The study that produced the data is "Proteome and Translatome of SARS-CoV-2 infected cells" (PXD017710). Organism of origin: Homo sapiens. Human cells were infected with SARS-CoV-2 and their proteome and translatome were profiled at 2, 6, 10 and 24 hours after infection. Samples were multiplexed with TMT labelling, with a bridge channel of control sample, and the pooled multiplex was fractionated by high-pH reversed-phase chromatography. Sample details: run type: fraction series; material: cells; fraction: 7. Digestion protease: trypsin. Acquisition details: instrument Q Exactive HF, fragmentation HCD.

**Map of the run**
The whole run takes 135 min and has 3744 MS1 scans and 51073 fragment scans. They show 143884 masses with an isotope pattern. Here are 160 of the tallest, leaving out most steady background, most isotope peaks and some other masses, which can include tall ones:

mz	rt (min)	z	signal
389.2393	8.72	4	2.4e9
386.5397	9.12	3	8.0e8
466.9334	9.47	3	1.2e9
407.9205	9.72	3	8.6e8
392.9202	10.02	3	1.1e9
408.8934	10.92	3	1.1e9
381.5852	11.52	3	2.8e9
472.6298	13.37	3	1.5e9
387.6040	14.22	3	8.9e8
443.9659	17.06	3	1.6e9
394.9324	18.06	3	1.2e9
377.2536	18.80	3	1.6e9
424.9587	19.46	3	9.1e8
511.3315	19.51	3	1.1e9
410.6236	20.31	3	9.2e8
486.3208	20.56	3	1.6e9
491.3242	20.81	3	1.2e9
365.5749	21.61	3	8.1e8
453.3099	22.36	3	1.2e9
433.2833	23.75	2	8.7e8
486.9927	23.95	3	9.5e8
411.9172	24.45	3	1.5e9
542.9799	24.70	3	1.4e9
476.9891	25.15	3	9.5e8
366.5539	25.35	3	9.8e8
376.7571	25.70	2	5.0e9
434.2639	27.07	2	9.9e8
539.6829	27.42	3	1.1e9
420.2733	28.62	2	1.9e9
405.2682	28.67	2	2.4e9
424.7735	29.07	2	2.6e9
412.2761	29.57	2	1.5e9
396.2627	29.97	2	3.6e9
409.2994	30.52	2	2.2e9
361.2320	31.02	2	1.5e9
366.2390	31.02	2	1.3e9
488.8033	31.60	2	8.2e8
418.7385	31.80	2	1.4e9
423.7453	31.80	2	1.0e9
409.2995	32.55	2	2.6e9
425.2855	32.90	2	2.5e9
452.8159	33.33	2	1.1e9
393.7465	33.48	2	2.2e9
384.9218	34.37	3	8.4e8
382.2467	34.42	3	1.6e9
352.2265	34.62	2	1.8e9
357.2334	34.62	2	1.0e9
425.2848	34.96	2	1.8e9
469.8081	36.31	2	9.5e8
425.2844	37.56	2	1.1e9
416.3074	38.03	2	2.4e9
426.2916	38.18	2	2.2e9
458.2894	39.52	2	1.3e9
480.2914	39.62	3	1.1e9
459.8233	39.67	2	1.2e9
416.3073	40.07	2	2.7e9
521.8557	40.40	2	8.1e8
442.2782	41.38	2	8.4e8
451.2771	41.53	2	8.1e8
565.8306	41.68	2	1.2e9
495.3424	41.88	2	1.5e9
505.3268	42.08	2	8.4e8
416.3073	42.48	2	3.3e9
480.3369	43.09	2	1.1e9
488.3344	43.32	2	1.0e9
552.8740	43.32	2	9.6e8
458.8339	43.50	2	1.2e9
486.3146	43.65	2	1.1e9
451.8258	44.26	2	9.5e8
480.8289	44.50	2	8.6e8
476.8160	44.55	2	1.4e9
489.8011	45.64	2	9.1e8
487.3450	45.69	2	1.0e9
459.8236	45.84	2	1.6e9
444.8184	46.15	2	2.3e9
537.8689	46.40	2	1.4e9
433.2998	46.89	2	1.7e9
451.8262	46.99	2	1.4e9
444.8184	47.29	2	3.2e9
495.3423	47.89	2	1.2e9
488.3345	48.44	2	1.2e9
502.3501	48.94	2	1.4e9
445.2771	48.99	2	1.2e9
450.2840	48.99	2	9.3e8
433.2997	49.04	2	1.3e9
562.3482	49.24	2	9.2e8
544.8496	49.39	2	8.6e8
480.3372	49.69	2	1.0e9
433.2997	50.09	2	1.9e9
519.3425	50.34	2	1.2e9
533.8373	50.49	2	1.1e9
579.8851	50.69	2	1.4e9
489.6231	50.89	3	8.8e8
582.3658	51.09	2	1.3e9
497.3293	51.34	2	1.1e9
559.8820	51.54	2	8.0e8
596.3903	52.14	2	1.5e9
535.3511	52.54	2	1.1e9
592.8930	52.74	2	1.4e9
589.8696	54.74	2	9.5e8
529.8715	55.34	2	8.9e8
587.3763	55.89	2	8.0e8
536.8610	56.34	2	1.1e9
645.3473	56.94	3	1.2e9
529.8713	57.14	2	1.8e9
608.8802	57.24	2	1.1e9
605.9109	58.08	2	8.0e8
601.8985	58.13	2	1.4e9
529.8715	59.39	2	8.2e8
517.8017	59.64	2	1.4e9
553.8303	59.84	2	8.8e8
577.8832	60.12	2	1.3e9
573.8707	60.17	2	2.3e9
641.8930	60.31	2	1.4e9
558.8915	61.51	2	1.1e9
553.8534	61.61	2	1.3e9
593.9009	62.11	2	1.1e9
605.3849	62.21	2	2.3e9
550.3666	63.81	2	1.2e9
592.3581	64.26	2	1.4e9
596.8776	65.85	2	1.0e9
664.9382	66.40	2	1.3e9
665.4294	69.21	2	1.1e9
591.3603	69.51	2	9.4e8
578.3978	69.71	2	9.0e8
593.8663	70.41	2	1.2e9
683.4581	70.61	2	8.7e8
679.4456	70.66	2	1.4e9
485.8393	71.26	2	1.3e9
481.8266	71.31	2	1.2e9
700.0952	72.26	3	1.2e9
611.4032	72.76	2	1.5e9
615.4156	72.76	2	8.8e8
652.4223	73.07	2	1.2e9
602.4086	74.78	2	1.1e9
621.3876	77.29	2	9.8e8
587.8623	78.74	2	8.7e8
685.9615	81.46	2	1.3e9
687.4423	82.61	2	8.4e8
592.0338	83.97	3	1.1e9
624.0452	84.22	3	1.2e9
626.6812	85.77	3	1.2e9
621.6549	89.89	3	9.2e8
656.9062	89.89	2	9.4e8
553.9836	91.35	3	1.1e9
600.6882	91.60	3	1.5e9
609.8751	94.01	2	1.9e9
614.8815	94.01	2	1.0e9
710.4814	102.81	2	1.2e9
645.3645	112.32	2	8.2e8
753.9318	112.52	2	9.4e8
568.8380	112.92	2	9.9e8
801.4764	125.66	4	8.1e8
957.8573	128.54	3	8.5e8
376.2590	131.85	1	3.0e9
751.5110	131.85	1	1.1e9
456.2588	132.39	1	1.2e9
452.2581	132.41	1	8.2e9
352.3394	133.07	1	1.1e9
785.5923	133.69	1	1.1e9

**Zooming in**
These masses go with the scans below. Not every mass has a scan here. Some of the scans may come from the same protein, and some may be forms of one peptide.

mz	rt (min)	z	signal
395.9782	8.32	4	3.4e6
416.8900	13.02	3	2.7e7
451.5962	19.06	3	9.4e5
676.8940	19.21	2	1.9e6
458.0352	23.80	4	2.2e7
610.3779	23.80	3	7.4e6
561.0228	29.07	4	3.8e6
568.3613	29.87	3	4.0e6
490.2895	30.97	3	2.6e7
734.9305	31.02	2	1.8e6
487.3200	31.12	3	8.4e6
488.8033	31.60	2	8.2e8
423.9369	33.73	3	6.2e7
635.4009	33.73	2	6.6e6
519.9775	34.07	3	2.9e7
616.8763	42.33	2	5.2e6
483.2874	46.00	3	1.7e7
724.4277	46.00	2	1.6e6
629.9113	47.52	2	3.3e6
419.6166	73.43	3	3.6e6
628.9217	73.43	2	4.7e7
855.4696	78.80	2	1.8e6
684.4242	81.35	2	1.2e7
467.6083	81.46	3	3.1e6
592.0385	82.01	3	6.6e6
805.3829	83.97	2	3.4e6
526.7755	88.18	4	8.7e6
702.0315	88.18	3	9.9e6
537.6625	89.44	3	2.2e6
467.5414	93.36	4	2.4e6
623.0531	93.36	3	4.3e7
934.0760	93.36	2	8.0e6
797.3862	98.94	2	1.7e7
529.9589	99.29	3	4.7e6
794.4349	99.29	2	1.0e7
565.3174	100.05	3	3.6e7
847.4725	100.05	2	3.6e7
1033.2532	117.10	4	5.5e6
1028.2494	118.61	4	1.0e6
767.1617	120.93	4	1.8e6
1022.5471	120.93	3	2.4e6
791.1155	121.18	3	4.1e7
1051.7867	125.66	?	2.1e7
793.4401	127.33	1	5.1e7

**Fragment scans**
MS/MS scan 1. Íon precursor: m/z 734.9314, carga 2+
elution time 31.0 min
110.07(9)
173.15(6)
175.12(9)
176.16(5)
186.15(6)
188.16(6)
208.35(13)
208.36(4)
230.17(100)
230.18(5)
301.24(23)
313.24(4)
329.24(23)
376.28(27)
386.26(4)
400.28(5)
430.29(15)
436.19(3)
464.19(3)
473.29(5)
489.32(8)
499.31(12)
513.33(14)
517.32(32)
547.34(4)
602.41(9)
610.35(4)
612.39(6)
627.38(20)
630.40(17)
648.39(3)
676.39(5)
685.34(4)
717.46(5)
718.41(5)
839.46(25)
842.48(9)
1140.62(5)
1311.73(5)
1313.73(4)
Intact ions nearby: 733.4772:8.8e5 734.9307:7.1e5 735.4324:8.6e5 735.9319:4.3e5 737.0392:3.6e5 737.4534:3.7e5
What each peak is:
Imm-H	110.07
intact tag	230.17
a1	301.24
b1	329.24
y1	376.28
b2	430.29
internal PDNH	464.19
a3	489.32
b3-H2O	499.31
y2	513.33
b3	517.32
a4	602.41
y3-NH3	610.35
b4-H2O	612.39
y3	627.38
b4	630.40
y5	839.46
b6	842.48
y8	1140.62
Peptide call: [TMT6plex]-VTSLPDNHK[TMT6plex], 0.99
Protein: m-AAA protease-interacting protein 1, mitochondrial (MAIP1, Q8WWC4)

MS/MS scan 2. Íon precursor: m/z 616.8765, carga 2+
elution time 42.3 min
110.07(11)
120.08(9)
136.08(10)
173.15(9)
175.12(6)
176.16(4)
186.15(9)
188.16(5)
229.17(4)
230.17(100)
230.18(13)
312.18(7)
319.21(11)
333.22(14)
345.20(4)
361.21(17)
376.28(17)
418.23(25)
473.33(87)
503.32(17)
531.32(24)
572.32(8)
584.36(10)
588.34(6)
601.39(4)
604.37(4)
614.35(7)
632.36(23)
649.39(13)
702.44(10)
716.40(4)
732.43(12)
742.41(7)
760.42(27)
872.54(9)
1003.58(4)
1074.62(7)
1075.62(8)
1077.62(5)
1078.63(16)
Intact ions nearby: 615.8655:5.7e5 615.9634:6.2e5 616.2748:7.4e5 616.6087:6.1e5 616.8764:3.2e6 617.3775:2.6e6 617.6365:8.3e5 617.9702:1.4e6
What each peak is:
intact tag	230.17
a1	333.22
b1	361.21
y1	376.28
b2	418.23
y2	473.33
a3	503.32
b3	531.32
y3-NH3	584.36
y3	601.39
a4	604.37
b4-H2O	614.35
b4	632.36
y4	702.44
a5	732.43
b5-H2O	742.41
b5	760.42
y6	872.54
Peptide call: [TMT6plex]-MGLTQPK[TMT6plex], 0.99
Protein: ATPase family gene 2 protein homolog B (AFG2B, Q9BVQ7)

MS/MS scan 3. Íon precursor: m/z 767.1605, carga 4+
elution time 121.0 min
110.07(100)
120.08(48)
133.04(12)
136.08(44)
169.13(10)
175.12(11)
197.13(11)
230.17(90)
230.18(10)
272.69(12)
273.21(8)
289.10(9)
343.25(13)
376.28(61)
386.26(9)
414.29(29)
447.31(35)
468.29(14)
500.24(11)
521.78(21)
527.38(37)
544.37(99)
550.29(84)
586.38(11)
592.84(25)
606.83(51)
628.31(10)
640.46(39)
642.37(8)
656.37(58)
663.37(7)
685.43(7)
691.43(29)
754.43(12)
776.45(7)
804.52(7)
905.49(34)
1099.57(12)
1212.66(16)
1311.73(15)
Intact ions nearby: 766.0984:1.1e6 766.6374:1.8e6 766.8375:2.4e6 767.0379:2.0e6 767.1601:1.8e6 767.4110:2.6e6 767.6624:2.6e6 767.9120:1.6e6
What each peak is:
Imm-H	110.07
Imm-F	120.08
Imm-C(cam)	133.04
Imm-Y	136.08
internal VP-CO	169.13
internal VP	197.13
intact tag	230.17
y3 2+	272.69
internal C[Carbamidomethyl]Q	289.10
y1	376.28
y2	447.31
internal PVTSD	500.24
b7 2+	521.78
y3	544.37
b8 2+	550.29
b9 2+	606.83
b10 2+	656.37
b4	663.37
y4	691.43
b12 2+	754.43
b5	776.45
y5	804.52
b6	905.49
b8	1099.57
b9	1212.66
b10	1311.73
Peptide call: [TMT6plex]-QFASLEHGIVPVTSDC[Carbamidomethyl]QYLFPAK[TMT6plex], 0.98
Protein: THO complex subunit 5 (THOC5, Q13769)

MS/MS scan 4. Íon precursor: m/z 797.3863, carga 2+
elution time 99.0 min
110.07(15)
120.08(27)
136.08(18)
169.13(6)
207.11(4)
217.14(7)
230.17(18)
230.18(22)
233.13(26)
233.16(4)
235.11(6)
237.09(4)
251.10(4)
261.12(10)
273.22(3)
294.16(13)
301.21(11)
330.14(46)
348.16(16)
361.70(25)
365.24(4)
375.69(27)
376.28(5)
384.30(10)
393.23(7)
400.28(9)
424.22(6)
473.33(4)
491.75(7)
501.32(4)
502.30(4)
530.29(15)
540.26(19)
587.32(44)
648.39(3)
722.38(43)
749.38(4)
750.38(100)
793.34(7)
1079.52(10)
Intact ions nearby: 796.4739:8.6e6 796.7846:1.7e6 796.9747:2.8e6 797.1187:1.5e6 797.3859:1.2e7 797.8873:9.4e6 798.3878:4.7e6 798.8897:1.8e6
What each peak is:
Imm-H	110.07
Imm-F	120.08
Imm-Y	136.08
internal SF-CO	207.11
intact tag	230.17
internal YP-CO	233.13
internal SF	235.11
y2	237.09
internal YS	251.10
internal YP	261.12
internal PYS-H2O	330.14
internal PYS	348.16
a1	365.24
b1	393.23
b5 2+	424.22
a2	502.30
b2	530.29
b7-H2O 2+	540.26
b3	587.32
a4	722.38
b4	750.38
b7-H2O	1079.52
Peptide call: [TMT6plex]-YHGYPYSFLMS, 0.99
Protein: Dolichyl-diphosphooligosaccharide--protein glycosyltransferase subunit MAGT1 (MAGT1, Q9H0U3)

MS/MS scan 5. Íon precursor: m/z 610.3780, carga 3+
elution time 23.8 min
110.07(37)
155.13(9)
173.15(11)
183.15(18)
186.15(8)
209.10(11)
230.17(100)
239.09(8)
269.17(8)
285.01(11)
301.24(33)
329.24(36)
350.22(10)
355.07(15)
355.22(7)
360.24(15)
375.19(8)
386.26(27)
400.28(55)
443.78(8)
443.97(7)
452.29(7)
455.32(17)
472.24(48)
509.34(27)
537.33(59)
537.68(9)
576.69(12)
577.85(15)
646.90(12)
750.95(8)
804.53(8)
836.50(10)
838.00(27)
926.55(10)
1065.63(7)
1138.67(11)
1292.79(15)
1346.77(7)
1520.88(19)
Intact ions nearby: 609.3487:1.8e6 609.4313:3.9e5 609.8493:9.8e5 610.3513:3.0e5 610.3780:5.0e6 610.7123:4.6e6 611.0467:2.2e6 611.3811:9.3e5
What each peak is:
Imm-H	110.07
internal AH	209.10
intact tag	230.17
b3 2+	269.17
a1	301.24
b1	329.24
y4	375.19
b2	400.28
b6-NH3 2+	443.78
b6 2+	452.29
internal PK[TMT6plex]	455.32
y5	472.24
a3	509.34
b3	537.33
y10 2+	646.90
y12 2+	750.95
y7	926.55
y8-NH3	1065.63
y10	1292.79
Peptide call: [TMT6plex]-VAHPIRPK[TMT6plex]PPSAT, 0.99
Protein: Pre-mRNA-processing factor 19 (PRPF19, Q9UMS4)

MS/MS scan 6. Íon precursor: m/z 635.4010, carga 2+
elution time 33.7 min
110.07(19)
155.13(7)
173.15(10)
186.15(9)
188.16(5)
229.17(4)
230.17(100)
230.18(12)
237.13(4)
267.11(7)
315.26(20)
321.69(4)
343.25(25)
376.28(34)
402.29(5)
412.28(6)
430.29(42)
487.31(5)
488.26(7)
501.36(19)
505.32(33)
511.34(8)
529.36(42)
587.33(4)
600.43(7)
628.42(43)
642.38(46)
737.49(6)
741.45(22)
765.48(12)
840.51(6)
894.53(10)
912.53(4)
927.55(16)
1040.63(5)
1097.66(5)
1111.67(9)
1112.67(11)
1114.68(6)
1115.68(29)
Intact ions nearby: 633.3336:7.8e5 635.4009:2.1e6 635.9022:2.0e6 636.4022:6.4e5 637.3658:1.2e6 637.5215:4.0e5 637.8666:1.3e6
What each peak is:
Imm-H	110.07
intact tag	230.17
internal VH	237.13
internal HE	267.11
a1	315.26
b1	343.25
y1	376.28
a2	402.29
b2-H2O	412.28
b2	430.29
y2-H2O	487.31
a3	501.36
y2	505.32
b3-H2O	511.34
b3	529.36
a4	600.43
b4	628.42
y3	642.38
a5	737.49
y4	741.45
b5	765.48
y5	840.51
b6	894.53
y6	927.55
Peptide call: [TMT6plex]-LSVVHEK[TMT6plex], 0.99
Protein: Isoform 5 of Calpastatin (CAST, P20810-5) (or a close relative)

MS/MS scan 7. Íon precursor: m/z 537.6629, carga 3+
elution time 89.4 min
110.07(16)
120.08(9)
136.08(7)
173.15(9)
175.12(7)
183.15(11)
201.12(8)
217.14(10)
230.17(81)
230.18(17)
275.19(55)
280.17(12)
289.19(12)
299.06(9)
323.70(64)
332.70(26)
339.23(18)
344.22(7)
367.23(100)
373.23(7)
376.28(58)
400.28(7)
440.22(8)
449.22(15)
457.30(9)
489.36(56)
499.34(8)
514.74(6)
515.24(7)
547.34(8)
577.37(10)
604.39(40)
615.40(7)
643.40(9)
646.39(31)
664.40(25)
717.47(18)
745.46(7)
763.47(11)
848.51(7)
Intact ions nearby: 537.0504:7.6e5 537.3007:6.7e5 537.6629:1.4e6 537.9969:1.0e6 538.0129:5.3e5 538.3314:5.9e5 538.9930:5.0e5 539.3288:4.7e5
What each peak is:
Imm-H	110.07
internal LS	201.12
intact tag	230.17
b3 2+	289.19
b4-H2O 2+	323.70
b4 2+	332.70
a1	339.23
b1	367.23
b5-H2O 2+	373.23
y1	376.28
y2	489.36
b3	577.37
y3	604.39
b4-H2O	646.39
b4	664.40
y4	717.47
b5-H2O	745.46
b5	763.47
y5	848.51
Peptide call: [TMT6plex]-HPLSVMLDLK[TMT6plex], 0.99
Protein: THO complex subunit 5 (THOC5, Q13769)

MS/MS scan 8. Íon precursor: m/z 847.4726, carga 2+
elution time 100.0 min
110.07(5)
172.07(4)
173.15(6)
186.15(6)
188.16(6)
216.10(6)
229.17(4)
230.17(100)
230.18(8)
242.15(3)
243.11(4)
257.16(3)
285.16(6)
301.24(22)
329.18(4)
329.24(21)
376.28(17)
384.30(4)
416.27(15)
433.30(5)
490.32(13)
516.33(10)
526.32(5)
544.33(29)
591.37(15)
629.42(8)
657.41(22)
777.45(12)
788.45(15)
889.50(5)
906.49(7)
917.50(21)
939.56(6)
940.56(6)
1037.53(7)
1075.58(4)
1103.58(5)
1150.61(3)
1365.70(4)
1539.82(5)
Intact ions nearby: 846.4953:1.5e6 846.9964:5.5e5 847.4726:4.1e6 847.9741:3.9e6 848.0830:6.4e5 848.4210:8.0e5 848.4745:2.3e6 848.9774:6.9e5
What each peak is:
internal SQ	216.10
intact tag	230.17
internal QL	242.15
a1	301.24
internal SQL	329.18
b1	329.24
y1	376.28
b2	416.27
y2	490.32
a3	516.33
b3-H2O	526.32
b3	544.33
y3	591.37
a4	629.42
b4	657.41
y4	777.45
b5	788.45
a6	889.50
y5	906.49
b6	917.50
y6	1037.53
a7	1075.58
b7	1103.58
y7	1150.61
y9	1365.70
Peptide call: [TMT6plex]-VSQLMEWTNK[TMT6plex], 0.99
Protein: Dolichyl-diphosphooligosaccharide--protein glycosyltransferase subunit MAGT1 (MAGT1, Q9H0U3)

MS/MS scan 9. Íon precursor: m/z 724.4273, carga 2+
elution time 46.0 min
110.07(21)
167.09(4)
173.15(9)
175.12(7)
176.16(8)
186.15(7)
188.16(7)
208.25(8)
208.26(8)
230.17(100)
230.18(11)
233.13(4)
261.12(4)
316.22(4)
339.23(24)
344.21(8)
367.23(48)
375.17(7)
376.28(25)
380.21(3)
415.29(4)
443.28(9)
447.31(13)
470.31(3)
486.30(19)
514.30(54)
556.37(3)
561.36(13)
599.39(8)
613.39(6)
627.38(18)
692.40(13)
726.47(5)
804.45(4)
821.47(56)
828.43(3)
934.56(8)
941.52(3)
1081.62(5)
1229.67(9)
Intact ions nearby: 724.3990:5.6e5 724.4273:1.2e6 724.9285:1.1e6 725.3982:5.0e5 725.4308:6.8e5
What each peak is:
Imm-H	110.07
intact tag	230.17
internal PY-CO	233.13
internal PY	261.12
a1	339.23
b1	367.23
internal PYN	375.17
y1	376.28
y2	447.31
a2	486.30
b2	514.30
y3	561.36
a3	599.39
b3	627.38
y5-NH3	804.45
y5	821.47
y6	934.56
y7	1081.62
Peptide call: [TMT6plex]-HFIPYNAK[TMT6plex], 0.99
Protein: PTB domain-containing engulfment adapter protein 1 (GULP1, Q9UBP9)

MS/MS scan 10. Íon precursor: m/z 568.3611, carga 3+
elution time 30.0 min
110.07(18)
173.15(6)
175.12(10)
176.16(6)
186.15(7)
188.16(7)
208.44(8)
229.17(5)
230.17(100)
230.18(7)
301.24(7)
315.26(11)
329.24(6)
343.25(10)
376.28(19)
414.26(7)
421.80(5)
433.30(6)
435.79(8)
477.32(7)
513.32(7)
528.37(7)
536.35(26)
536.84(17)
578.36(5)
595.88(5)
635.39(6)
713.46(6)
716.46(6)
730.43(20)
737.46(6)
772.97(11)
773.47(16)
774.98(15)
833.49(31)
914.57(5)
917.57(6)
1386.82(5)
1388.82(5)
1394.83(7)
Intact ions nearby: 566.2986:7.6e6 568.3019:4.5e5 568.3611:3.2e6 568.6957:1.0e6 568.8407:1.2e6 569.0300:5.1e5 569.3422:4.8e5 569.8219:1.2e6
What each peak is:
intact tag	230.17
y1	376.28
b2	414.26
b4 2+	435.79
y2	477.32
b3	513.32
b7 2+	578.36
y7 2+	595.88
y4	635.39
y6	833.49
Peptide call: [TMT6plex]-PSVK[TMT6plex]PTSATK[TMT6plex], 0.99
Protein: Zinc finger protein 638 (ZNF638, Q14966)

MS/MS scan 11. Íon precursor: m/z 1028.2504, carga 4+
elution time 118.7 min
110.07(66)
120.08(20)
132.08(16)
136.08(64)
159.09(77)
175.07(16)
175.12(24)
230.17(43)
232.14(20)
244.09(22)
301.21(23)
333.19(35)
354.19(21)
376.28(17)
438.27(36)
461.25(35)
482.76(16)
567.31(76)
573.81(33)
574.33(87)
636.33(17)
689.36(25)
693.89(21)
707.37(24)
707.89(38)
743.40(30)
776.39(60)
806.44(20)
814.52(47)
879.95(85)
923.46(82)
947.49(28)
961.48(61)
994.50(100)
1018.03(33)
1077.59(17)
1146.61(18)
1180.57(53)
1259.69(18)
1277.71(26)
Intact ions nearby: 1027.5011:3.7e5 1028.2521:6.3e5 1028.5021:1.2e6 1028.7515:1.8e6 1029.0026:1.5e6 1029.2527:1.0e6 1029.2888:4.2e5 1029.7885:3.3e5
What each peak is:
Imm-H	110.07
Imm-F	120.08
Imm-Y	136.08
Imm-W	159.09
internal SS	175.07
y1	175.12
intact tag	230.17
y2	232.14
internal DQ	244.09
b1	301.21
y3	333.19
b5 2+	354.19
b2	438.27
y4	461.25
b8 2+	482.76
b3	567.31
b10-H2O 2+	573.81
y5	574.33
b4	636.33
y6	689.36
b5	707.37
b12 2+	707.89
b13 2+	743.40
y7	776.39
b6	806.44
b16 2+	879.95
y8	923.46
b17 2+	961.48
y9	994.50
b18 2+	1018.03
b9	1077.59
b10-H2O	1146.61
y10	1180.57
b11-H2O	1259.69
b11	1277.71
Peptide call: [TMT6plex]-AHES[Dehydrated]AVTGLSLHATGDYLLSSSDDQYWAFSDIQTGR, 0.85
Protein: Pre-mRNA-processing factor 19 (PRPF19, Q9UMS4)

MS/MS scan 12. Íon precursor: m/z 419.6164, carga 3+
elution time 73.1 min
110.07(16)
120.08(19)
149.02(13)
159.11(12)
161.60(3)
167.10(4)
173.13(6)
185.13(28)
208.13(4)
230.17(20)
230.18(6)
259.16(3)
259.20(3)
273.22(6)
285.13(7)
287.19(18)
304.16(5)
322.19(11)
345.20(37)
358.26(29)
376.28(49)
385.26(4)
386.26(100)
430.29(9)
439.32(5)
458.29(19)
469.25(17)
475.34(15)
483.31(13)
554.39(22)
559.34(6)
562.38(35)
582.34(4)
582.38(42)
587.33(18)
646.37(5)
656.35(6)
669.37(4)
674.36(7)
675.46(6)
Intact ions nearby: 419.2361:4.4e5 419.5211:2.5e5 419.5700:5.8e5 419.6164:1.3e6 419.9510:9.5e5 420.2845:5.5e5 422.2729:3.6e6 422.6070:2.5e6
What each peak is:
intact tag	230.17
a1	259.20
b1	287.19
a2	358.26
y1	376.28
b2	386.26
y2	475.34
b3	483.31
a4	554.39
y3	562.38
b4	582.38
y4	675.46
Peptide call: [TMT6plex]-GVPVISVK[TMT6plex], 0.99
Protein: Scaffold attachment factor B1 (SAFB, Q15424)

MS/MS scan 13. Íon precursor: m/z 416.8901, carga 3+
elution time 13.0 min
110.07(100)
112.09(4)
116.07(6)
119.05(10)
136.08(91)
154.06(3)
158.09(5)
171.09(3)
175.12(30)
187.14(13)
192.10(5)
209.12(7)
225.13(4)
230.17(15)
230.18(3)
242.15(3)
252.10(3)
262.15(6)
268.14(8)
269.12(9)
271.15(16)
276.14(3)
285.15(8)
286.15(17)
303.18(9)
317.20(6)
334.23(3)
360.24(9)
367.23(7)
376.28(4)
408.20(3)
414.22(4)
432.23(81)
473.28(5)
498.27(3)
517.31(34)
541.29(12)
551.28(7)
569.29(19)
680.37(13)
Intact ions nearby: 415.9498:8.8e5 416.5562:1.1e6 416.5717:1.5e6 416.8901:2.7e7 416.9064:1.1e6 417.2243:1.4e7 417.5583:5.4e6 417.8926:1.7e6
What each peak is:
Imm-H	110.07
Imm-R-NH3	112.09
Imm-Y	136.08
y1-NH3	158.09
y1	175.12
intact tag	230.17
internal IQ	242.15
b3-H2O 2+	276.14
b3 2+	285.15
y2-NH3	286.15
y2	303.18
b1	317.20
b5-H2O 2+	408.20
b2-H2O	414.22
b2	432.23
y4	517.31
a3	541.29
b3-H2O	551.28
b3	569.29
y5	680.37
Peptide call: [TMT6plex]-SDHYTIQR, 0.99
Protein: Palladin (PALLD, Q8WX93)

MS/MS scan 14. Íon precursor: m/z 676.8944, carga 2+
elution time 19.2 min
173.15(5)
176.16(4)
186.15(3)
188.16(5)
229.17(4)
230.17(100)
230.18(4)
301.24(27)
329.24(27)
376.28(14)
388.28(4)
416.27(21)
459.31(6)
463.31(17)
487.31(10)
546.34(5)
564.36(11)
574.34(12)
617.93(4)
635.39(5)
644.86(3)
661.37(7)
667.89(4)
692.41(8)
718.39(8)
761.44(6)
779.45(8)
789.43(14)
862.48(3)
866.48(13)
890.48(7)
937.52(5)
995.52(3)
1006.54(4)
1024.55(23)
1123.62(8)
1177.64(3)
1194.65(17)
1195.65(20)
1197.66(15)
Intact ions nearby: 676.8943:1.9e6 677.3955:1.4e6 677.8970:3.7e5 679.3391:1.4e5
What each peak is:
intact tag	230.17
a1	301.24
b1	329.24
y1	376.28
a2	388.28
b2	416.27
a3	459.31
y2	463.31
b3	487.31
y3-H2O	546.34
y3	564.36
b4	574.34
y4	635.39
b5	661.37
precursor-H2O 2+	667.89
y5	692.41
b6	718.39
y6-H2O	761.44
y6	779.45
b7	789.43
a8	862.48
y7	866.48
b8	890.48
y8	937.52
y9-H2O	1006.54
y9	1024.55
Peptide call: [TMT6plex]-VSASSGATSK[TMT6plex], 0.99
Protein: Isoform 5 of Calpastatin (CAST, P20810-5)

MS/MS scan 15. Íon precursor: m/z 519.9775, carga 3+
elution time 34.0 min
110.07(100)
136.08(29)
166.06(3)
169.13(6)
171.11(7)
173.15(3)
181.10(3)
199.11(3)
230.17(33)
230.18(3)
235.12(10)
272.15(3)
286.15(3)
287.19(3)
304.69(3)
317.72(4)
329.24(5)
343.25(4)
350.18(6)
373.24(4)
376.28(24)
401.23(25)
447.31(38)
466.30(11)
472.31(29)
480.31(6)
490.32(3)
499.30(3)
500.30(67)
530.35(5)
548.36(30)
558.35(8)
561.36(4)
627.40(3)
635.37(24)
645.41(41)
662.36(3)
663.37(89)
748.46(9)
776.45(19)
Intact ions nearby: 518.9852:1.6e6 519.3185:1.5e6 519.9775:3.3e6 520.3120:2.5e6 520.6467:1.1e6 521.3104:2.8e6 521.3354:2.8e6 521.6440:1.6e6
What each peak is:
Imm-H	110.07
Imm-Y	136.08
internal PT-CO	171.11
internal PT-H2O	181.10
internal PT	199.11
intact tag	230.17
internal HP	235.12
b1	287.19
a2	373.24
y1	376.28
b2	401.23
y2	447.31
a3	472.31
b3	500.30
y3-H2O	530.35
y3	548.36
y4-H2O	627.40
a4	635.37
y4	645.41
b4	663.37
a5	748.46
b5	776.45
Peptide call: [TMT6plex]-GNVYIHPTAK[TMT6plex], 0.99
Protein: Mannose-1-phosphate guanylyltransferase regulatory subunit alpha (GMPPA, Q96IJ6)

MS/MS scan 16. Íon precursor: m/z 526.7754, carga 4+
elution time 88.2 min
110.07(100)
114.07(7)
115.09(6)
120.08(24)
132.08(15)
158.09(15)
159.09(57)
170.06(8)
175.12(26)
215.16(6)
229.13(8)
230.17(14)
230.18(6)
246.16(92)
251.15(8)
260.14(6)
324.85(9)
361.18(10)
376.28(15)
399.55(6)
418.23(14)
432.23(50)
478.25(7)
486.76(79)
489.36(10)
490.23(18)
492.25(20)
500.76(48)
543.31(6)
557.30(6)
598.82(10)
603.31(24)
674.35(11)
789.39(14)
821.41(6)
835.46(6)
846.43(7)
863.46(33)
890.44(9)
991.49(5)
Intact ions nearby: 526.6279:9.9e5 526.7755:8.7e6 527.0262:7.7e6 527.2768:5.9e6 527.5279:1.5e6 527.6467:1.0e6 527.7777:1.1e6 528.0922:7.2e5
What each peak is:
Imm-H	110.07
Imm-F	120.08
y1-NH3	158.09
Imm-W	159.09
y1	175.12
y2-NH3	229.13
intact tag	230.17
y2	246.16
b2 2+	251.15
y3	361.18
b5 2+	432.23
y4	490.23
b6-NH3 2+	492.25
b6 2+	500.76
b7 2+	557.30
b8-H2O 2+	598.82
y5	603.31
y6	789.39
a5	835.46
b5-NH3	846.43
b5	863.46
y7	890.44
y8	991.49
Peptide call: [TMT6plex]-RDTFNHLTTWLEDAR, 0.99
Protein: Ras-related protein Rab-2A (RAB2A, P61019)

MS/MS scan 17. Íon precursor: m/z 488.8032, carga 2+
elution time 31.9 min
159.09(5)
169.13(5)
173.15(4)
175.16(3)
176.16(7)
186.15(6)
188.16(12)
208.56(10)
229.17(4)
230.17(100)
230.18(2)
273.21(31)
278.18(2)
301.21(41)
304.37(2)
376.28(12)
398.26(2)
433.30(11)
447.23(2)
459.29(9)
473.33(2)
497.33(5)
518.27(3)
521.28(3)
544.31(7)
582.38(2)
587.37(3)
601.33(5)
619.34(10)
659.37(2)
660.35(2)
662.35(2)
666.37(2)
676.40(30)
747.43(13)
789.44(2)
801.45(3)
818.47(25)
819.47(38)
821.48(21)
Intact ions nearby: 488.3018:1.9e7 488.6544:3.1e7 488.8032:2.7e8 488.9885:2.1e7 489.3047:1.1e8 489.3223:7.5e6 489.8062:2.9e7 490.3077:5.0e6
What each peak is: no ion series assigned
Peptide call: no peptide assigned

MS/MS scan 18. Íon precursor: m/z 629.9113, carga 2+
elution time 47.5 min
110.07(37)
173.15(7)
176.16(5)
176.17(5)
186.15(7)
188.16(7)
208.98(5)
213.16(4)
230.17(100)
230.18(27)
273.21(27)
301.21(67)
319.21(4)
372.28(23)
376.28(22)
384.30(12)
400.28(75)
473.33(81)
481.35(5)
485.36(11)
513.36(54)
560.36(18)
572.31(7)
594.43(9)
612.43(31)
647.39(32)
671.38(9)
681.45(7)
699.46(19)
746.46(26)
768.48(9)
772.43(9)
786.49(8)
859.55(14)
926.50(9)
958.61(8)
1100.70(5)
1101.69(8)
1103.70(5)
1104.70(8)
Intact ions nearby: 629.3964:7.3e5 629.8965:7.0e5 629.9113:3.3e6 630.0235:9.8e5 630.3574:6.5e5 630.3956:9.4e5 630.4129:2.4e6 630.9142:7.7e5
What each peak is:
internal VI	213.16
intact tag	230.17
a1	273.21
b1	301.21
a2	372.28
y1	376.28
b2	400.28
y2	473.33
a3	485.36
b3	513.36
y3	560.36
b4	612.43
y4	647.39
b5-H2O	681.45
b5	699.46
y5	746.46
b6-H2O	768.48
b6	786.49
y6	859.55
y7	958.61
Peptide call: [TMT6plex]-AVIVSSPK[TMT6plex], 0.99
Protein: Zinc finger protein 638 (ZNF638, Q14966)

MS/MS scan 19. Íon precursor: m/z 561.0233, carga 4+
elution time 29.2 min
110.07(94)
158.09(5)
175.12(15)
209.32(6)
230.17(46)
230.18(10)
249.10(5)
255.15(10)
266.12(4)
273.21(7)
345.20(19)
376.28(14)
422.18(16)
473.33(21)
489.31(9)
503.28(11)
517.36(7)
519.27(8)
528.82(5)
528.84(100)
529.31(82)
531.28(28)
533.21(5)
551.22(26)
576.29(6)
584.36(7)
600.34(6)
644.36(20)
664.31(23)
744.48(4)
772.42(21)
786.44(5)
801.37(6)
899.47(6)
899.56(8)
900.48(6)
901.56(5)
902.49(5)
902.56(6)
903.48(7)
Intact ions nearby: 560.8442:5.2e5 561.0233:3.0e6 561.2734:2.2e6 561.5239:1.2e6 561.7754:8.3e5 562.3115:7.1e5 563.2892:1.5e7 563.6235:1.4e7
What each peak is:
Imm-H	110.07
y1-NH3	158.09
y1	175.12
intact tag	230.17
internal QH	266.12
b1	345.20
y3	422.18
a2	503.28
b6 2+	519.27
b2	531.28
y4-H2O	533.21
y4	551.22
b7 2+	576.29
b3	644.36
y5	664.31
b4	772.42
y6	801.37
Peptide call: [TMT6plex]-DWIQHQNTSTHIESC[Carbamidomethyl]R, 0.99
Protein: Zinc finger protein 638 (ZNF638, Q14966)

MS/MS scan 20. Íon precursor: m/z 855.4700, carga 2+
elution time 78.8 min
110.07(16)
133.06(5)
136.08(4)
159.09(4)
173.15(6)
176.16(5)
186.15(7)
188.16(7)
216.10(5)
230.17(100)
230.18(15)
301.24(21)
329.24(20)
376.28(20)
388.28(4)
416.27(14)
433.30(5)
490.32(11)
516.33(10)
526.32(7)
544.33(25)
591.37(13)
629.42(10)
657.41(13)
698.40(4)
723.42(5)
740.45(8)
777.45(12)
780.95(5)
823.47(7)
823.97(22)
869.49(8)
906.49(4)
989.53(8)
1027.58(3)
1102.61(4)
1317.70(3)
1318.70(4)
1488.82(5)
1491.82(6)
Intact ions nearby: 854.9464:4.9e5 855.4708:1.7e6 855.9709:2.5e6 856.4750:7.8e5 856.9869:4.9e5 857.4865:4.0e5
Relative to scan 8, the neutral mass is about 15.99 Da heavier. The peaks in common include scan 8's b2, b3, b4, y1, y2, y3, y4 and y5.
What each peak is:
Imm-W	159.09
intact tag	230.17
a1	301.24
b1	329.24
y1	376.28
a2	388.28
b2	416.27
y2	490.32
a3	516.33
b3-H2O	526.32
b3	544.33
y3	591.37
a4	629.42
b4	657.41
b5-CH4SO	740.45
y4	777.45
precursor-CH4SO 2+	823.47
b6-CH4SO	869.49
y5	906.49
y6-CH4SO	989.53
y7-CH4SO	1102.61
y9-CH4SO	1317.70
y9-CH4SO M+1	1318.70
Peptide call: [TMT6plex]-VSQLM[Oxidation]EWTNK[TMT6plex], 0.99
Protein: Dolichyl-diphosphooligosaccharide--protein glycosyltransferase subunit MAGT1 (MAGT1, Q9H0U3)

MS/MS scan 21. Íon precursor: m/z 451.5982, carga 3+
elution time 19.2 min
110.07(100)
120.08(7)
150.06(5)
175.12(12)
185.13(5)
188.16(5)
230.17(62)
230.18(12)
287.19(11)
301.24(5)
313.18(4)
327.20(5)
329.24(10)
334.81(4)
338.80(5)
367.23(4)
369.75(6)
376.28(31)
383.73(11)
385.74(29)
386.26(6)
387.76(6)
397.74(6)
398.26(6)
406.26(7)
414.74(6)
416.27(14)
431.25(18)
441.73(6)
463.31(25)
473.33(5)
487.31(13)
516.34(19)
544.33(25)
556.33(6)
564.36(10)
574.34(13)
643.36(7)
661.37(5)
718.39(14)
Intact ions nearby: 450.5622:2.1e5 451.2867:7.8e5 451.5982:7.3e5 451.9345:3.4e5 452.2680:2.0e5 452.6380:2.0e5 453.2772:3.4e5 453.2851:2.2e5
Same neutral mass as scan 14, at another charge and at about the same time. Shared peaks include scan 14's b2, b3, b4, b5, b6, y1, y2 and y3.
What each peak is:
intact tag	230.17
a1	301.24
y8 3+	313.18
b1	329.24
y1	376.28
b2-H2O	398.26
b2	416.27
y2	463.31
b3	487.31
b4-H2O	556.33
y3	564.36
b4	574.34
b5-H2O	643.36
b5	661.37
b6	718.39
Peptide call: [TMT6plex]-VSASSGATSK[TMT6plex], 0.99
Protein: Isoform 5 of Calpastatin (CAST, P20810-5)

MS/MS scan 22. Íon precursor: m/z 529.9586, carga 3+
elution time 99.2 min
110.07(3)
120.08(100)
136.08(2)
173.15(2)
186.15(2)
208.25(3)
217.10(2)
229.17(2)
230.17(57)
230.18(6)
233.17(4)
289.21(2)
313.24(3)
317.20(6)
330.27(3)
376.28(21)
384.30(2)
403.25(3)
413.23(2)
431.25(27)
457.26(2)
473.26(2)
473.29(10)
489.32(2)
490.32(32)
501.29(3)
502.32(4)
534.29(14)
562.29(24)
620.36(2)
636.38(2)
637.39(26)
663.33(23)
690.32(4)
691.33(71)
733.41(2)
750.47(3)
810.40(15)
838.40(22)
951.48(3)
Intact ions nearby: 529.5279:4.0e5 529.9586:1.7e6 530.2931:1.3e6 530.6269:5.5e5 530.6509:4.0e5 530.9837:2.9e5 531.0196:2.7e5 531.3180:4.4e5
What each peak is:
Imm-F	120.08
intact tag	230.17
a1	289.21
b1	317.20
y1	376.28
a2	403.25
b2-H2O	413.23
b2	431.25
y2-NH3	473.29
y2	490.32
a3	534.29
b3	562.29
y3-NH3	620.36
y3	637.39
a4	663.33
b4	691.33
y4	750.47
a5	810.40
b5	838.40
b6	951.48
Peptide call: [TMT6plex]-SNMEFLFNK[TMT6plex], 0.99
Protein: Dolichyl-diphosphooligosaccharide--protein glycosyltransferase subunit MAGT1 (MAGT1, Q9H0U3)

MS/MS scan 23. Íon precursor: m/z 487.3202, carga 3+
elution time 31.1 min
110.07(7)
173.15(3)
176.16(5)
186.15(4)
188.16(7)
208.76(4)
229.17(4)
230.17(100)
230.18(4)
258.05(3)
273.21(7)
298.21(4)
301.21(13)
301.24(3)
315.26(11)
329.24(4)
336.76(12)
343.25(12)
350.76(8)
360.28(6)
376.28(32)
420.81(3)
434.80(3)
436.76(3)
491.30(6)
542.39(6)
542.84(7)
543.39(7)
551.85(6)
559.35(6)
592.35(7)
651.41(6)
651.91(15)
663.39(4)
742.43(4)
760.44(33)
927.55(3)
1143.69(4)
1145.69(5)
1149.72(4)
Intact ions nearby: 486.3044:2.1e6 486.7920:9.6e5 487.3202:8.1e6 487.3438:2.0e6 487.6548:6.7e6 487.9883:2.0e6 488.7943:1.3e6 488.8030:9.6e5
What each peak is:
intact tag	230.17
a1	315.26
b1	343.25
b2 2+	350.76
y1	376.28
b4 2+	434.80
y2	491.30
b6 2+	542.84
y6 2+	559.35
y3	592.35
y4	663.39
y5-H2O	742.43
y5	760.44
Peptide call: [TMT6plex]-LK[TMT6plex]PATDK[TMT6plex], 0.99
Protein: Isoform 5 of Calpastatin (CAST, P20810-5) (or a close relative)

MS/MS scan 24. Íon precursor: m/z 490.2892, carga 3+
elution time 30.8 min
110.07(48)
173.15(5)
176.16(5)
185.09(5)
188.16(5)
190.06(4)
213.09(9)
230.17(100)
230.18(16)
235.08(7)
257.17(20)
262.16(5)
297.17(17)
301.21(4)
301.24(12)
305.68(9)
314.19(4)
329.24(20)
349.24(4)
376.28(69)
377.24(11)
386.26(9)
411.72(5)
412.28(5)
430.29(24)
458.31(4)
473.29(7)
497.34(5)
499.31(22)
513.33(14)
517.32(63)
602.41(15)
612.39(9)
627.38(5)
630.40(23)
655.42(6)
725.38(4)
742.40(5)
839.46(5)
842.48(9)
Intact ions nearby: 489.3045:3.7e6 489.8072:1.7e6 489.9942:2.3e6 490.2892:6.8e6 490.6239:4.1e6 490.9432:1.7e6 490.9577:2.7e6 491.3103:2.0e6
The same neutral mass as scan 1, at another charge and at about the same time. The peaks in common include scan 1's b2, b3, b4, b6, y1, y2, y3 and y5.
What each peak is:
Imm-H	110.07
internal PD-CO	185.09
internal PD	213.09
intact tag	230.17
y2 2+	257.17
a1	301.24
y3-NH3 2+	305.68
y3 2+	314.19
b1	329.24
y1	376.28
y5-NH3 2+	411.72
b2-H2O	412.28
b2	430.29
b3-H2O	499.31
y2	513.33
b3	517.32
a4	602.41
b4-H2O	612.39
y3	627.38
b4	630.40
y4-NH3	725.38
y4	742.40
y5	839.46
b6	842.48
Peptide call: [TMT6plex]-VTSLPDNHK[TMT6plex], 0.99
Protein: m-AAA protease-interacting protein 1, mitochondrial (MAIP1, Q8WWC4)

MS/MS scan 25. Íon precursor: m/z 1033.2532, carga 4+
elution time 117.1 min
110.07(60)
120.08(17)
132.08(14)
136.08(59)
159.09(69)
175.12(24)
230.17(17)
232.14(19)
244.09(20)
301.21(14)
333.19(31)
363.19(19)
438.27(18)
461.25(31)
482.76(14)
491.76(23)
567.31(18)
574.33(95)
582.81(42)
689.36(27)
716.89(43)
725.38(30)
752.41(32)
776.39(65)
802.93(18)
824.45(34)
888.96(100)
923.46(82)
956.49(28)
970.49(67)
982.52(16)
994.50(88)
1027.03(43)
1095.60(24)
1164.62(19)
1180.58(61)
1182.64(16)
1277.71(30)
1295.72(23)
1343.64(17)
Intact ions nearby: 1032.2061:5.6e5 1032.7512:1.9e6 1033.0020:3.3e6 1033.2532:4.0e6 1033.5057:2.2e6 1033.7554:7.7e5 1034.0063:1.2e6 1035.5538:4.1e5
What each peak is:
Imm-H	110.07
Imm-F	120.08
Imm-Y	136.08
Imm-W	159.09
y1	175.12
intact tag	230.17
y2	232.14
internal DQ	244.09
b1	301.21
y3	333.19
b5 2+	363.19
b2	438.27
y4	461.25
b8-H2O 2+	482.76
b8 2+	491.76
b3	567.31
y5	574.33
b10-H2O 2+	582.81
y6	689.36
b12 2+	716.89
b5	725.38
b13 2+	752.41
y7	776.39
b14 2+	802.93
b6	824.45
b16 2+	888.96
y8	923.46
b17 2+	970.49
b8	982.52
y9	994.50
b18 2+	1027.03
b9	1095.60
b10-H2O	1164.62
y10	1180.58
b10	1182.64
b11-H2O	1277.71
b11	1295.72
y11	1343.64
Peptide call: [TMT6plex]-AHESAVTGLSLHATGDYLLSSSDDQYWAFSDIQTGR selected as M+2, 0.99
Protein: Pre-mRNA-processing factor 19 (PRPF19, Q9UMS4)

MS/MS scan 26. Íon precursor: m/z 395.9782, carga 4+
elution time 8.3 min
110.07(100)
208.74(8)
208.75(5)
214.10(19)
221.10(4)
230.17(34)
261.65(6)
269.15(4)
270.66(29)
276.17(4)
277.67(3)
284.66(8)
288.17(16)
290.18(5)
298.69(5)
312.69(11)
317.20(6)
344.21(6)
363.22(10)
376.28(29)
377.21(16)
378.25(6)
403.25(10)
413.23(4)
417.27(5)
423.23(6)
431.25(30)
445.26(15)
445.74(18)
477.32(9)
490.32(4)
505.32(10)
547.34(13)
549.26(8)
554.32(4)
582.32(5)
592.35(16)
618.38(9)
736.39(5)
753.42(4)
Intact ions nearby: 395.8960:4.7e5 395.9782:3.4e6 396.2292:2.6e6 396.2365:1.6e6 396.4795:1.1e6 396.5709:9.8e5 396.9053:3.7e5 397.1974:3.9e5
What each peak is:
Imm-H	110.07
intact tag	230.17
y3-NH3 2+	288.17
b3 2+	312.69
y1	376.28
b4 2+	377.21
b5 2+	445.74
y2	505.32
y3	592.35
b4-NH3	736.39
b4	753.42
Peptide call: [TMT6plex]-RTHEHVSEK[TMT6plex], 0.99
Protein: Isoform 5 of Calpastatin (CAST, P20810-5)

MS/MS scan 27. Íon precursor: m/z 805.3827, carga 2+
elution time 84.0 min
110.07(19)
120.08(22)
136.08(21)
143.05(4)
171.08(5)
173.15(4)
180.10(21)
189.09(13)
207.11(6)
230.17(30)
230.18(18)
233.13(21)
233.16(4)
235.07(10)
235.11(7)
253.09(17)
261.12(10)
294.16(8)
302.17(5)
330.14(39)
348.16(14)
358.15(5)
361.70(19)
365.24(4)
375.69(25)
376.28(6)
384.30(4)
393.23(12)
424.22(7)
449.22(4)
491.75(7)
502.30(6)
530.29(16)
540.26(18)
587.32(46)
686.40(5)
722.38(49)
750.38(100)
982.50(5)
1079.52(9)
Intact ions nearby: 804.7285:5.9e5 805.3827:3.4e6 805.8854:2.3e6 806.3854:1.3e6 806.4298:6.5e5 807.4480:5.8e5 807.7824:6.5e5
Against scan 4, the neutral mass is about 15.99 Da heavier. Shared peaks include scan 4's b1, b2, b3, b4 and b5 2+. Moved by the same mass: that scan's y2 to 253.09.
What each peak is:
Imm-H	110.07
Imm-F	120.08
Imm-Y	136.08
y2-CH4SO	189.09
internal SF-CO	207.11
intact tag	230.17
internal YP-CO	233.13
y2-H2O	235.07
internal SF	235.11
y2	253.09
internal YP	261.12
y3-CH4SO	302.17
internal PYS-H2O	330.14
internal PYS	348.16
internal HGY	358.15
a1	365.24
b1	393.23
b5 2+	424.22
a2	502.30
b2	530.29
b7-H2O 2+	540.26
b3	587.32
a4	722.38
b4	750.38
b7-H2O	1079.52
Peptide call: [TMT6plex]-YHGYPYSFLM[Oxidation]S, 0.99
Protein: Dolichyl-diphosphooligosaccharide--protein glycosyltransferase subunit MAGT1 (MAGT1, Q9H0U3)

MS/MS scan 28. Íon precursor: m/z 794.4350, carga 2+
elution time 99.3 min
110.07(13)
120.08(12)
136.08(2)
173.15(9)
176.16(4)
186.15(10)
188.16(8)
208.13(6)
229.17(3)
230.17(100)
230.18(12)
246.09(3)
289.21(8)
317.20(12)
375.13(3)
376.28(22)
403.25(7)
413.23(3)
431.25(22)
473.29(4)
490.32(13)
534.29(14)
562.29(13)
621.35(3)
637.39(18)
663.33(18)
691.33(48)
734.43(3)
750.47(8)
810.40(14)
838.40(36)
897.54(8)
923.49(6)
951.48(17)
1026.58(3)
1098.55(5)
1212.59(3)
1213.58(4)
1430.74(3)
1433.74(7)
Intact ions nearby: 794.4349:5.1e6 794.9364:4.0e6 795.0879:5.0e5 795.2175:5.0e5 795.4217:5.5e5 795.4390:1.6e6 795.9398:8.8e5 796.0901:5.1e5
Same neutral mass as scan 22, at another charge and at about the same time. Recurring here: scan 22's b3, b4, b5, b6, y1, y2, y3 and y4.
What each peak is:
Imm-F	120.08
intact tag	230.17
internal NM	246.09
a1	289.21
b1	317.20
internal NME	375.13
y1	376.28
a2	403.25
b2-H2O	413.23
b2	431.25
y2-NH3	473.29
y2	490.32
a3	534.29
b3	562.29
y3	637.39
a4	663.33
b4	691.33
y4	750.47
a5	810.40
b5	838.40
y5	897.54
a6	923.49
b6	951.48
y6	1026.58
b7	1098.55
b8	1212.59
Peptide call: [TMT6plex]-SNMEFLFNK[TMT6plex], 0.99
Protein: Dolichyl-diphosphooligosaccharide--protein glycosyltransferase subunit MAGT1 (MAGT1, Q9H0U3)

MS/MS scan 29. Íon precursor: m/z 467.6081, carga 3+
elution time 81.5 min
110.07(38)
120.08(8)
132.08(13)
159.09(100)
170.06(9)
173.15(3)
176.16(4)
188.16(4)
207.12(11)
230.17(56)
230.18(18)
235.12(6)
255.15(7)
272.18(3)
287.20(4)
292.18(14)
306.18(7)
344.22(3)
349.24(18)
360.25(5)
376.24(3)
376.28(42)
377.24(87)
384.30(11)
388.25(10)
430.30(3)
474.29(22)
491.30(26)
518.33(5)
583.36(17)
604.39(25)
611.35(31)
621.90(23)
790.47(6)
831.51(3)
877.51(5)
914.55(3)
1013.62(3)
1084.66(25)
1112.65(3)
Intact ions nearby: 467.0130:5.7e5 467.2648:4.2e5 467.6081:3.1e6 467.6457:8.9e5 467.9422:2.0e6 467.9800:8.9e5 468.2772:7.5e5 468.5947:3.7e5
What each peak is:
Imm-H	110.07
Imm-F	120.08
Imm-W	159.09
internal PH-CO	207.12
intact tag	230.17
internal PH	235.12
b3 2+	306.18
a1	349.24
y1	376.28
b1	377.24
b2	474.29
y2	491.30
a3	583.36
y3	604.39
b3	611.35
y4	790.47
Peptide call: [TMT6plex]-FPHWLDK[TMT6plex], 0.99
Protein: STEAP1 protein (STEAP1, Q9UHE8) (or a close relative)

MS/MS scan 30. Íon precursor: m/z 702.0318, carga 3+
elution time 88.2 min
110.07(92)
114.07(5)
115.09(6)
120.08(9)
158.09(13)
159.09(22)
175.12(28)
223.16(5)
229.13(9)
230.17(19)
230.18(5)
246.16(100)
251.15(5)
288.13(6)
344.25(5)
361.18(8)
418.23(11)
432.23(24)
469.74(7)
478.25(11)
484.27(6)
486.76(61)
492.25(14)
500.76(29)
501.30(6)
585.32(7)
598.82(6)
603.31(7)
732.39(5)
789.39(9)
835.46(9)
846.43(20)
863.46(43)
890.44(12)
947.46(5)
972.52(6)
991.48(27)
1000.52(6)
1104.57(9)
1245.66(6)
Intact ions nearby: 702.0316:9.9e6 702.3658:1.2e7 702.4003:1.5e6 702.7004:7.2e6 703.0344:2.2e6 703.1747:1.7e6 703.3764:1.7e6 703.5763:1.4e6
Same neutral mass as scan 16, at another charge and at about the same time. Shared peaks include scan 16's b6 2+, y1, y2, y3, y5, y6, y7 and y8.
What each peak is:
Imm-H	110.07
Imm-F	120.08
y1-NH3	158.09
Imm-W	159.09
y1	175.12
y2-NH3	229.13
intact tag	230.17
y2	246.16
b2 2+	251.15
internal TW	288.13
y3	361.18
b5 2+	432.23
b2-NH3	484.27
b6-NH3 2+	492.25
b6 2+	500.76
b2	501.30
b3-NH3	585.32
b8-H2O 2+	598.82
y5	603.31
b4-NH3	732.39
y6	789.39
a5	835.46
b5-NH3	846.43
b5	863.46
y7	890.44
a6	972.52
y8	991.48
b6	1000.52
y9	1104.57
Peptide call: [TMT6plex]-RDTFNHLTTWLEDAR, 0.99
Protein: Ras-related protein Rab-2A (RAB2A, P61019)

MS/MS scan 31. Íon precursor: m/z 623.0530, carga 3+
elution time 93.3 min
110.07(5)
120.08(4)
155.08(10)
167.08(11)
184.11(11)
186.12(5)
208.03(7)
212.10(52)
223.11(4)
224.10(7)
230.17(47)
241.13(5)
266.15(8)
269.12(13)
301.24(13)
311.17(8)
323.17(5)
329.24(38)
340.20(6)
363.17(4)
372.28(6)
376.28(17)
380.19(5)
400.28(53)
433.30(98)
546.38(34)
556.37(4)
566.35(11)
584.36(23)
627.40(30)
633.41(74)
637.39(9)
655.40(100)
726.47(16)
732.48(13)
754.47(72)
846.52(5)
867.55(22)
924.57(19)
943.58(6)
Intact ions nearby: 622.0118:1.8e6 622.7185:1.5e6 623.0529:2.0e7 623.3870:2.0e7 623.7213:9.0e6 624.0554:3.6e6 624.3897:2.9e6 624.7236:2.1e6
What each peak is:
internal GP	155.08
internal PN-CO	184.11
internal PN	212.10
intact tag	230.17
internal GPN	269.12
a1	301.24
internal PNV	311.17
b1	329.24
a2	372.28
y1	376.28
b2	400.28
y2	433.30
y3	546.38
a4	556.37
b4-H2O	566.35
b4	584.36
a5	627.40
y4	633.41
b5-H2O	637.39
b5	655.40
a6	726.47
y5	732.48
b6	754.47
y6	846.52
b7	867.55
b8	924.57
y7	943.58
Peptide call: [TMT6plex]-VAPSAVLGPNVSIGK[TMT6plex], 0.99
Protein: Mannose-1-phosphate guanylyltransferase regulatory subunit alpha (GMPPA, Q96IJ6)

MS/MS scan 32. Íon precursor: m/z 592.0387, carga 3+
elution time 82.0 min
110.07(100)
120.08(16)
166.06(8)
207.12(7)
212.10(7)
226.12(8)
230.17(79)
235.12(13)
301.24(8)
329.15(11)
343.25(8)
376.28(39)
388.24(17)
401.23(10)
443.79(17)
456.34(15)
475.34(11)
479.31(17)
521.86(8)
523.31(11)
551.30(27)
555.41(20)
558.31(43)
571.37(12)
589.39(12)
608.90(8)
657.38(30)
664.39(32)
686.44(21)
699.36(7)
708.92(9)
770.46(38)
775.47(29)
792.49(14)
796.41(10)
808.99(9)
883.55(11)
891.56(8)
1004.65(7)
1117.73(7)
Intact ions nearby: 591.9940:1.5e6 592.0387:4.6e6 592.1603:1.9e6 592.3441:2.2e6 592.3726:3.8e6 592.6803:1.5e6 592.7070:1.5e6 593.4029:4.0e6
What each peak is:
intact tag	230.17
a1	301.24
internal NDV	329.15
y1	376.28
y4-NH3 2+	388.24
b3	558.31
y8 2+	608.90
b4	657.38
b5	770.46
y4-NH3	775.47
y4	792.49
b6	883.55
y5	891.56
y6	1004.65
y7	1117.73
Peptide call: [TMT6plex]-VNDVLIVPYRK[TMT6plex], 0.99
Protein: Zinc finger protein 638 (ZNF638, Q14966)

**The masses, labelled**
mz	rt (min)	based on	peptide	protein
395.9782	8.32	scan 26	[TMT6plex]-RTHEHVSEK[TMT6plex]	CAST
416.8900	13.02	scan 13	[TMT6plex]-SDHYTIQR	PALLD
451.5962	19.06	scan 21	[TMT6plex]-VSASSGATSK[TMT6plex]	CAST
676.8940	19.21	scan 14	[TMT6plex]-VSASSGATSK[TMT6plex]	CAST
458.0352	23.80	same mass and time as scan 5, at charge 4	[TMT6plex]-VAHPIRPK[TMT6plex]PPSAT	PRPF19
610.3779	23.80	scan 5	[TMT6plex]-VAHPIRPK[TMT6plex]PPSAT	PRPF19
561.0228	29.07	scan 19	[TMT6plex]-DWIQHQNTSTHIESC[Carbamidomethyl]R	ZNF638
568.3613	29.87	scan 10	[TMT6plex]-PSVK[TMT6plex]PTSATK[TMT6plex]	ZNF638
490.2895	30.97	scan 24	[TMT6plex]-VTSLPDNHK[TMT6plex]	MAIP1
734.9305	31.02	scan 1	[TMT6plex]-VTSLPDNHK[TMT6plex]	MAIP1
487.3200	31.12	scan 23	[TMT6plex]-LK[TMT6plex]PATDK[TMT6plex]	CAST (or a close relative)
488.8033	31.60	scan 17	unassigned	-
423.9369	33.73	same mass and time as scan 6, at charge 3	[TMT6plex]-LSVVHEK[TMT6plex]	CAST (or a close relative)
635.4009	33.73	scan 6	[TMT6plex]-LSVVHEK[TMT6plex]	CAST (or a close relative)
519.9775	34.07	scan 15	[TMT6plex]-GNVYIHPTAK[TMT6plex]	GMPPA
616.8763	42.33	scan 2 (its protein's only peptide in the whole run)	[TMT6plex]-MGLTQPK[TMT6plex]	AFG2B (rests on one peptide)
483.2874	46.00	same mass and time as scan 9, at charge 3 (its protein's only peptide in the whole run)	[TMT6plex]-HFIPYNAK[TMT6plex]	GULP1 (rests on one peptide)
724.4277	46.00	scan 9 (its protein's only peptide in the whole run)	[TMT6plex]-HFIPYNAK[TMT6plex]	GULP1 (rests on one peptide)
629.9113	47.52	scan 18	[TMT6plex]-AVIVSSPK[TMT6plex]	ZNF638
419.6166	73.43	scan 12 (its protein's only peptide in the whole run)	[TMT6plex]-GVPVISVK[TMT6plex]	SAFB (rests on one peptide)
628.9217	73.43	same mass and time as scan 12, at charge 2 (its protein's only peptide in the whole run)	[TMT6plex]-GVPVISVK[TMT6plex]	SAFB (rests on one peptide)
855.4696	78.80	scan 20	[TMT6plex]-VSQLM[Oxidation]EWTNK[TMT6plex]	MAGT1
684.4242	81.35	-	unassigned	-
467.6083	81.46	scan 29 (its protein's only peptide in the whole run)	[TMT6plex]-FPHWLDK[TMT6plex]	STEAP1 (or a close relative) (rests on one peptide)
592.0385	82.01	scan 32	[TMT6plex]-VNDVLIVPYRK[TMT6plex]	ZNF638
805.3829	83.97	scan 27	[TMT6plex]-YHGYPYSFLM[Oxidation]S	MAGT1
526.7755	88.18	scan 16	[TMT6plex]-RDTFNHLTTWLEDAR	RAB2A
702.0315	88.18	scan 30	[TMT6plex]-RDTFNHLTTWLEDAR	RAB2A
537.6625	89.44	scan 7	[TMT6plex]-HPLSVMLDLK[TMT6plex]	THOC5
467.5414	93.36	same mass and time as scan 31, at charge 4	[TMT6plex]-VAPSAVLGPNVSIGK[TMT6plex]	GMPPA
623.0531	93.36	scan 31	[TMT6plex]-VAPSAVLGPNVSIGK[TMT6plex]	GMPPA
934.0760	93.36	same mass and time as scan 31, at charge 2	[TMT6plex]-VAPSAVLGPNVSIGK[TMT6plex]	GMPPA
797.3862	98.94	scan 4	[TMT6plex]-YHGYPYSFLMS	MAGT1
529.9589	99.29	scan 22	[TMT6plex]-SNMEFLFNK[TMT6plex]	MAGT1
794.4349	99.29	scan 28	[TMT6plex]-SNMEFLFNK[TMT6plex]	MAGT1
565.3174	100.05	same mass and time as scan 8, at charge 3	[TMT6plex]-VSQLMEWTNK[TMT6plex]	MAGT1
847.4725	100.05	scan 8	[TMT6plex]-VSQLMEWTNK[TMT6plex]	MAGT1
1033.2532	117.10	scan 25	[TMT6plex]-AHESAVTGLSLHATGDYLLSSSDDQYWAFSDIQTGR selected as M+2	PRPF19
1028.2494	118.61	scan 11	[TMT6plex]-AHES[Dehydrated]AVTGLSLHATGDYLLSSSDDQYWAFSDIQTGR	PRPF19
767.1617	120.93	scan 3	[TMT6plex]-QFASLEHGIVPVTSDC[Carbamidomethyl]QYLFPAK[TMT6plex]	THOC5
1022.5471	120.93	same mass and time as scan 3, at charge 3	[TMT6plex]-QFASLEHGIVPVTSDC[Carbamidomethyl]QYLFPAK[TMT6plex]	THOC5
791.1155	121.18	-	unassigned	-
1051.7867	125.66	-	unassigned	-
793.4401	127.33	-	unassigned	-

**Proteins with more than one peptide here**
- Scans 3 and 7: 2 peptides of THO complex subunit 5 (THOC5, Q13769). These scans cover residues 344-353 and 492-514 of its 683 residues.
- Scans 4, 8, 20, 22, 27 and 28: 3 peptides of Dolichyl-diphosphooligosaccharide--protein glycosyltransferase subunit MAGT1 (MAGT1, Q9H0U3). These scans cover residues 41-50, 208-216 and 325-335 of its 335 residues.
- Scans 5, 11 and 25: 2 peptides of Pre-mRNA-processing factor 19 (PRPF19, Q9UMS4). These scans cover residues 57-69 and 304-339 of its 504 residues.
- Scans 6, 14, 21, 23 and 26: 4 peptides of Isoform 5 of Calpastatin (CAST, P20810-5). These scans cover residues 22-30, 71-80, 105-111 and 389-395 of its 756 residues. 2 of the peptides could also come from a close relative.
- Scans 10, 18, 19 and 32: 4 peptides of Zinc finger protein 638 (ZNF638, Q14966). These scans cover residues 440-455, 618-627, 703-713 and 1396-1403 of its 1978 residues.
- Scans 15 and 31: 2 peptides of Mannose-1-phosphate guanylyltransferase regulatory subunit alpha (GMPPA, Q96IJ6). These scans cover residues 285-309 of its 420 residues.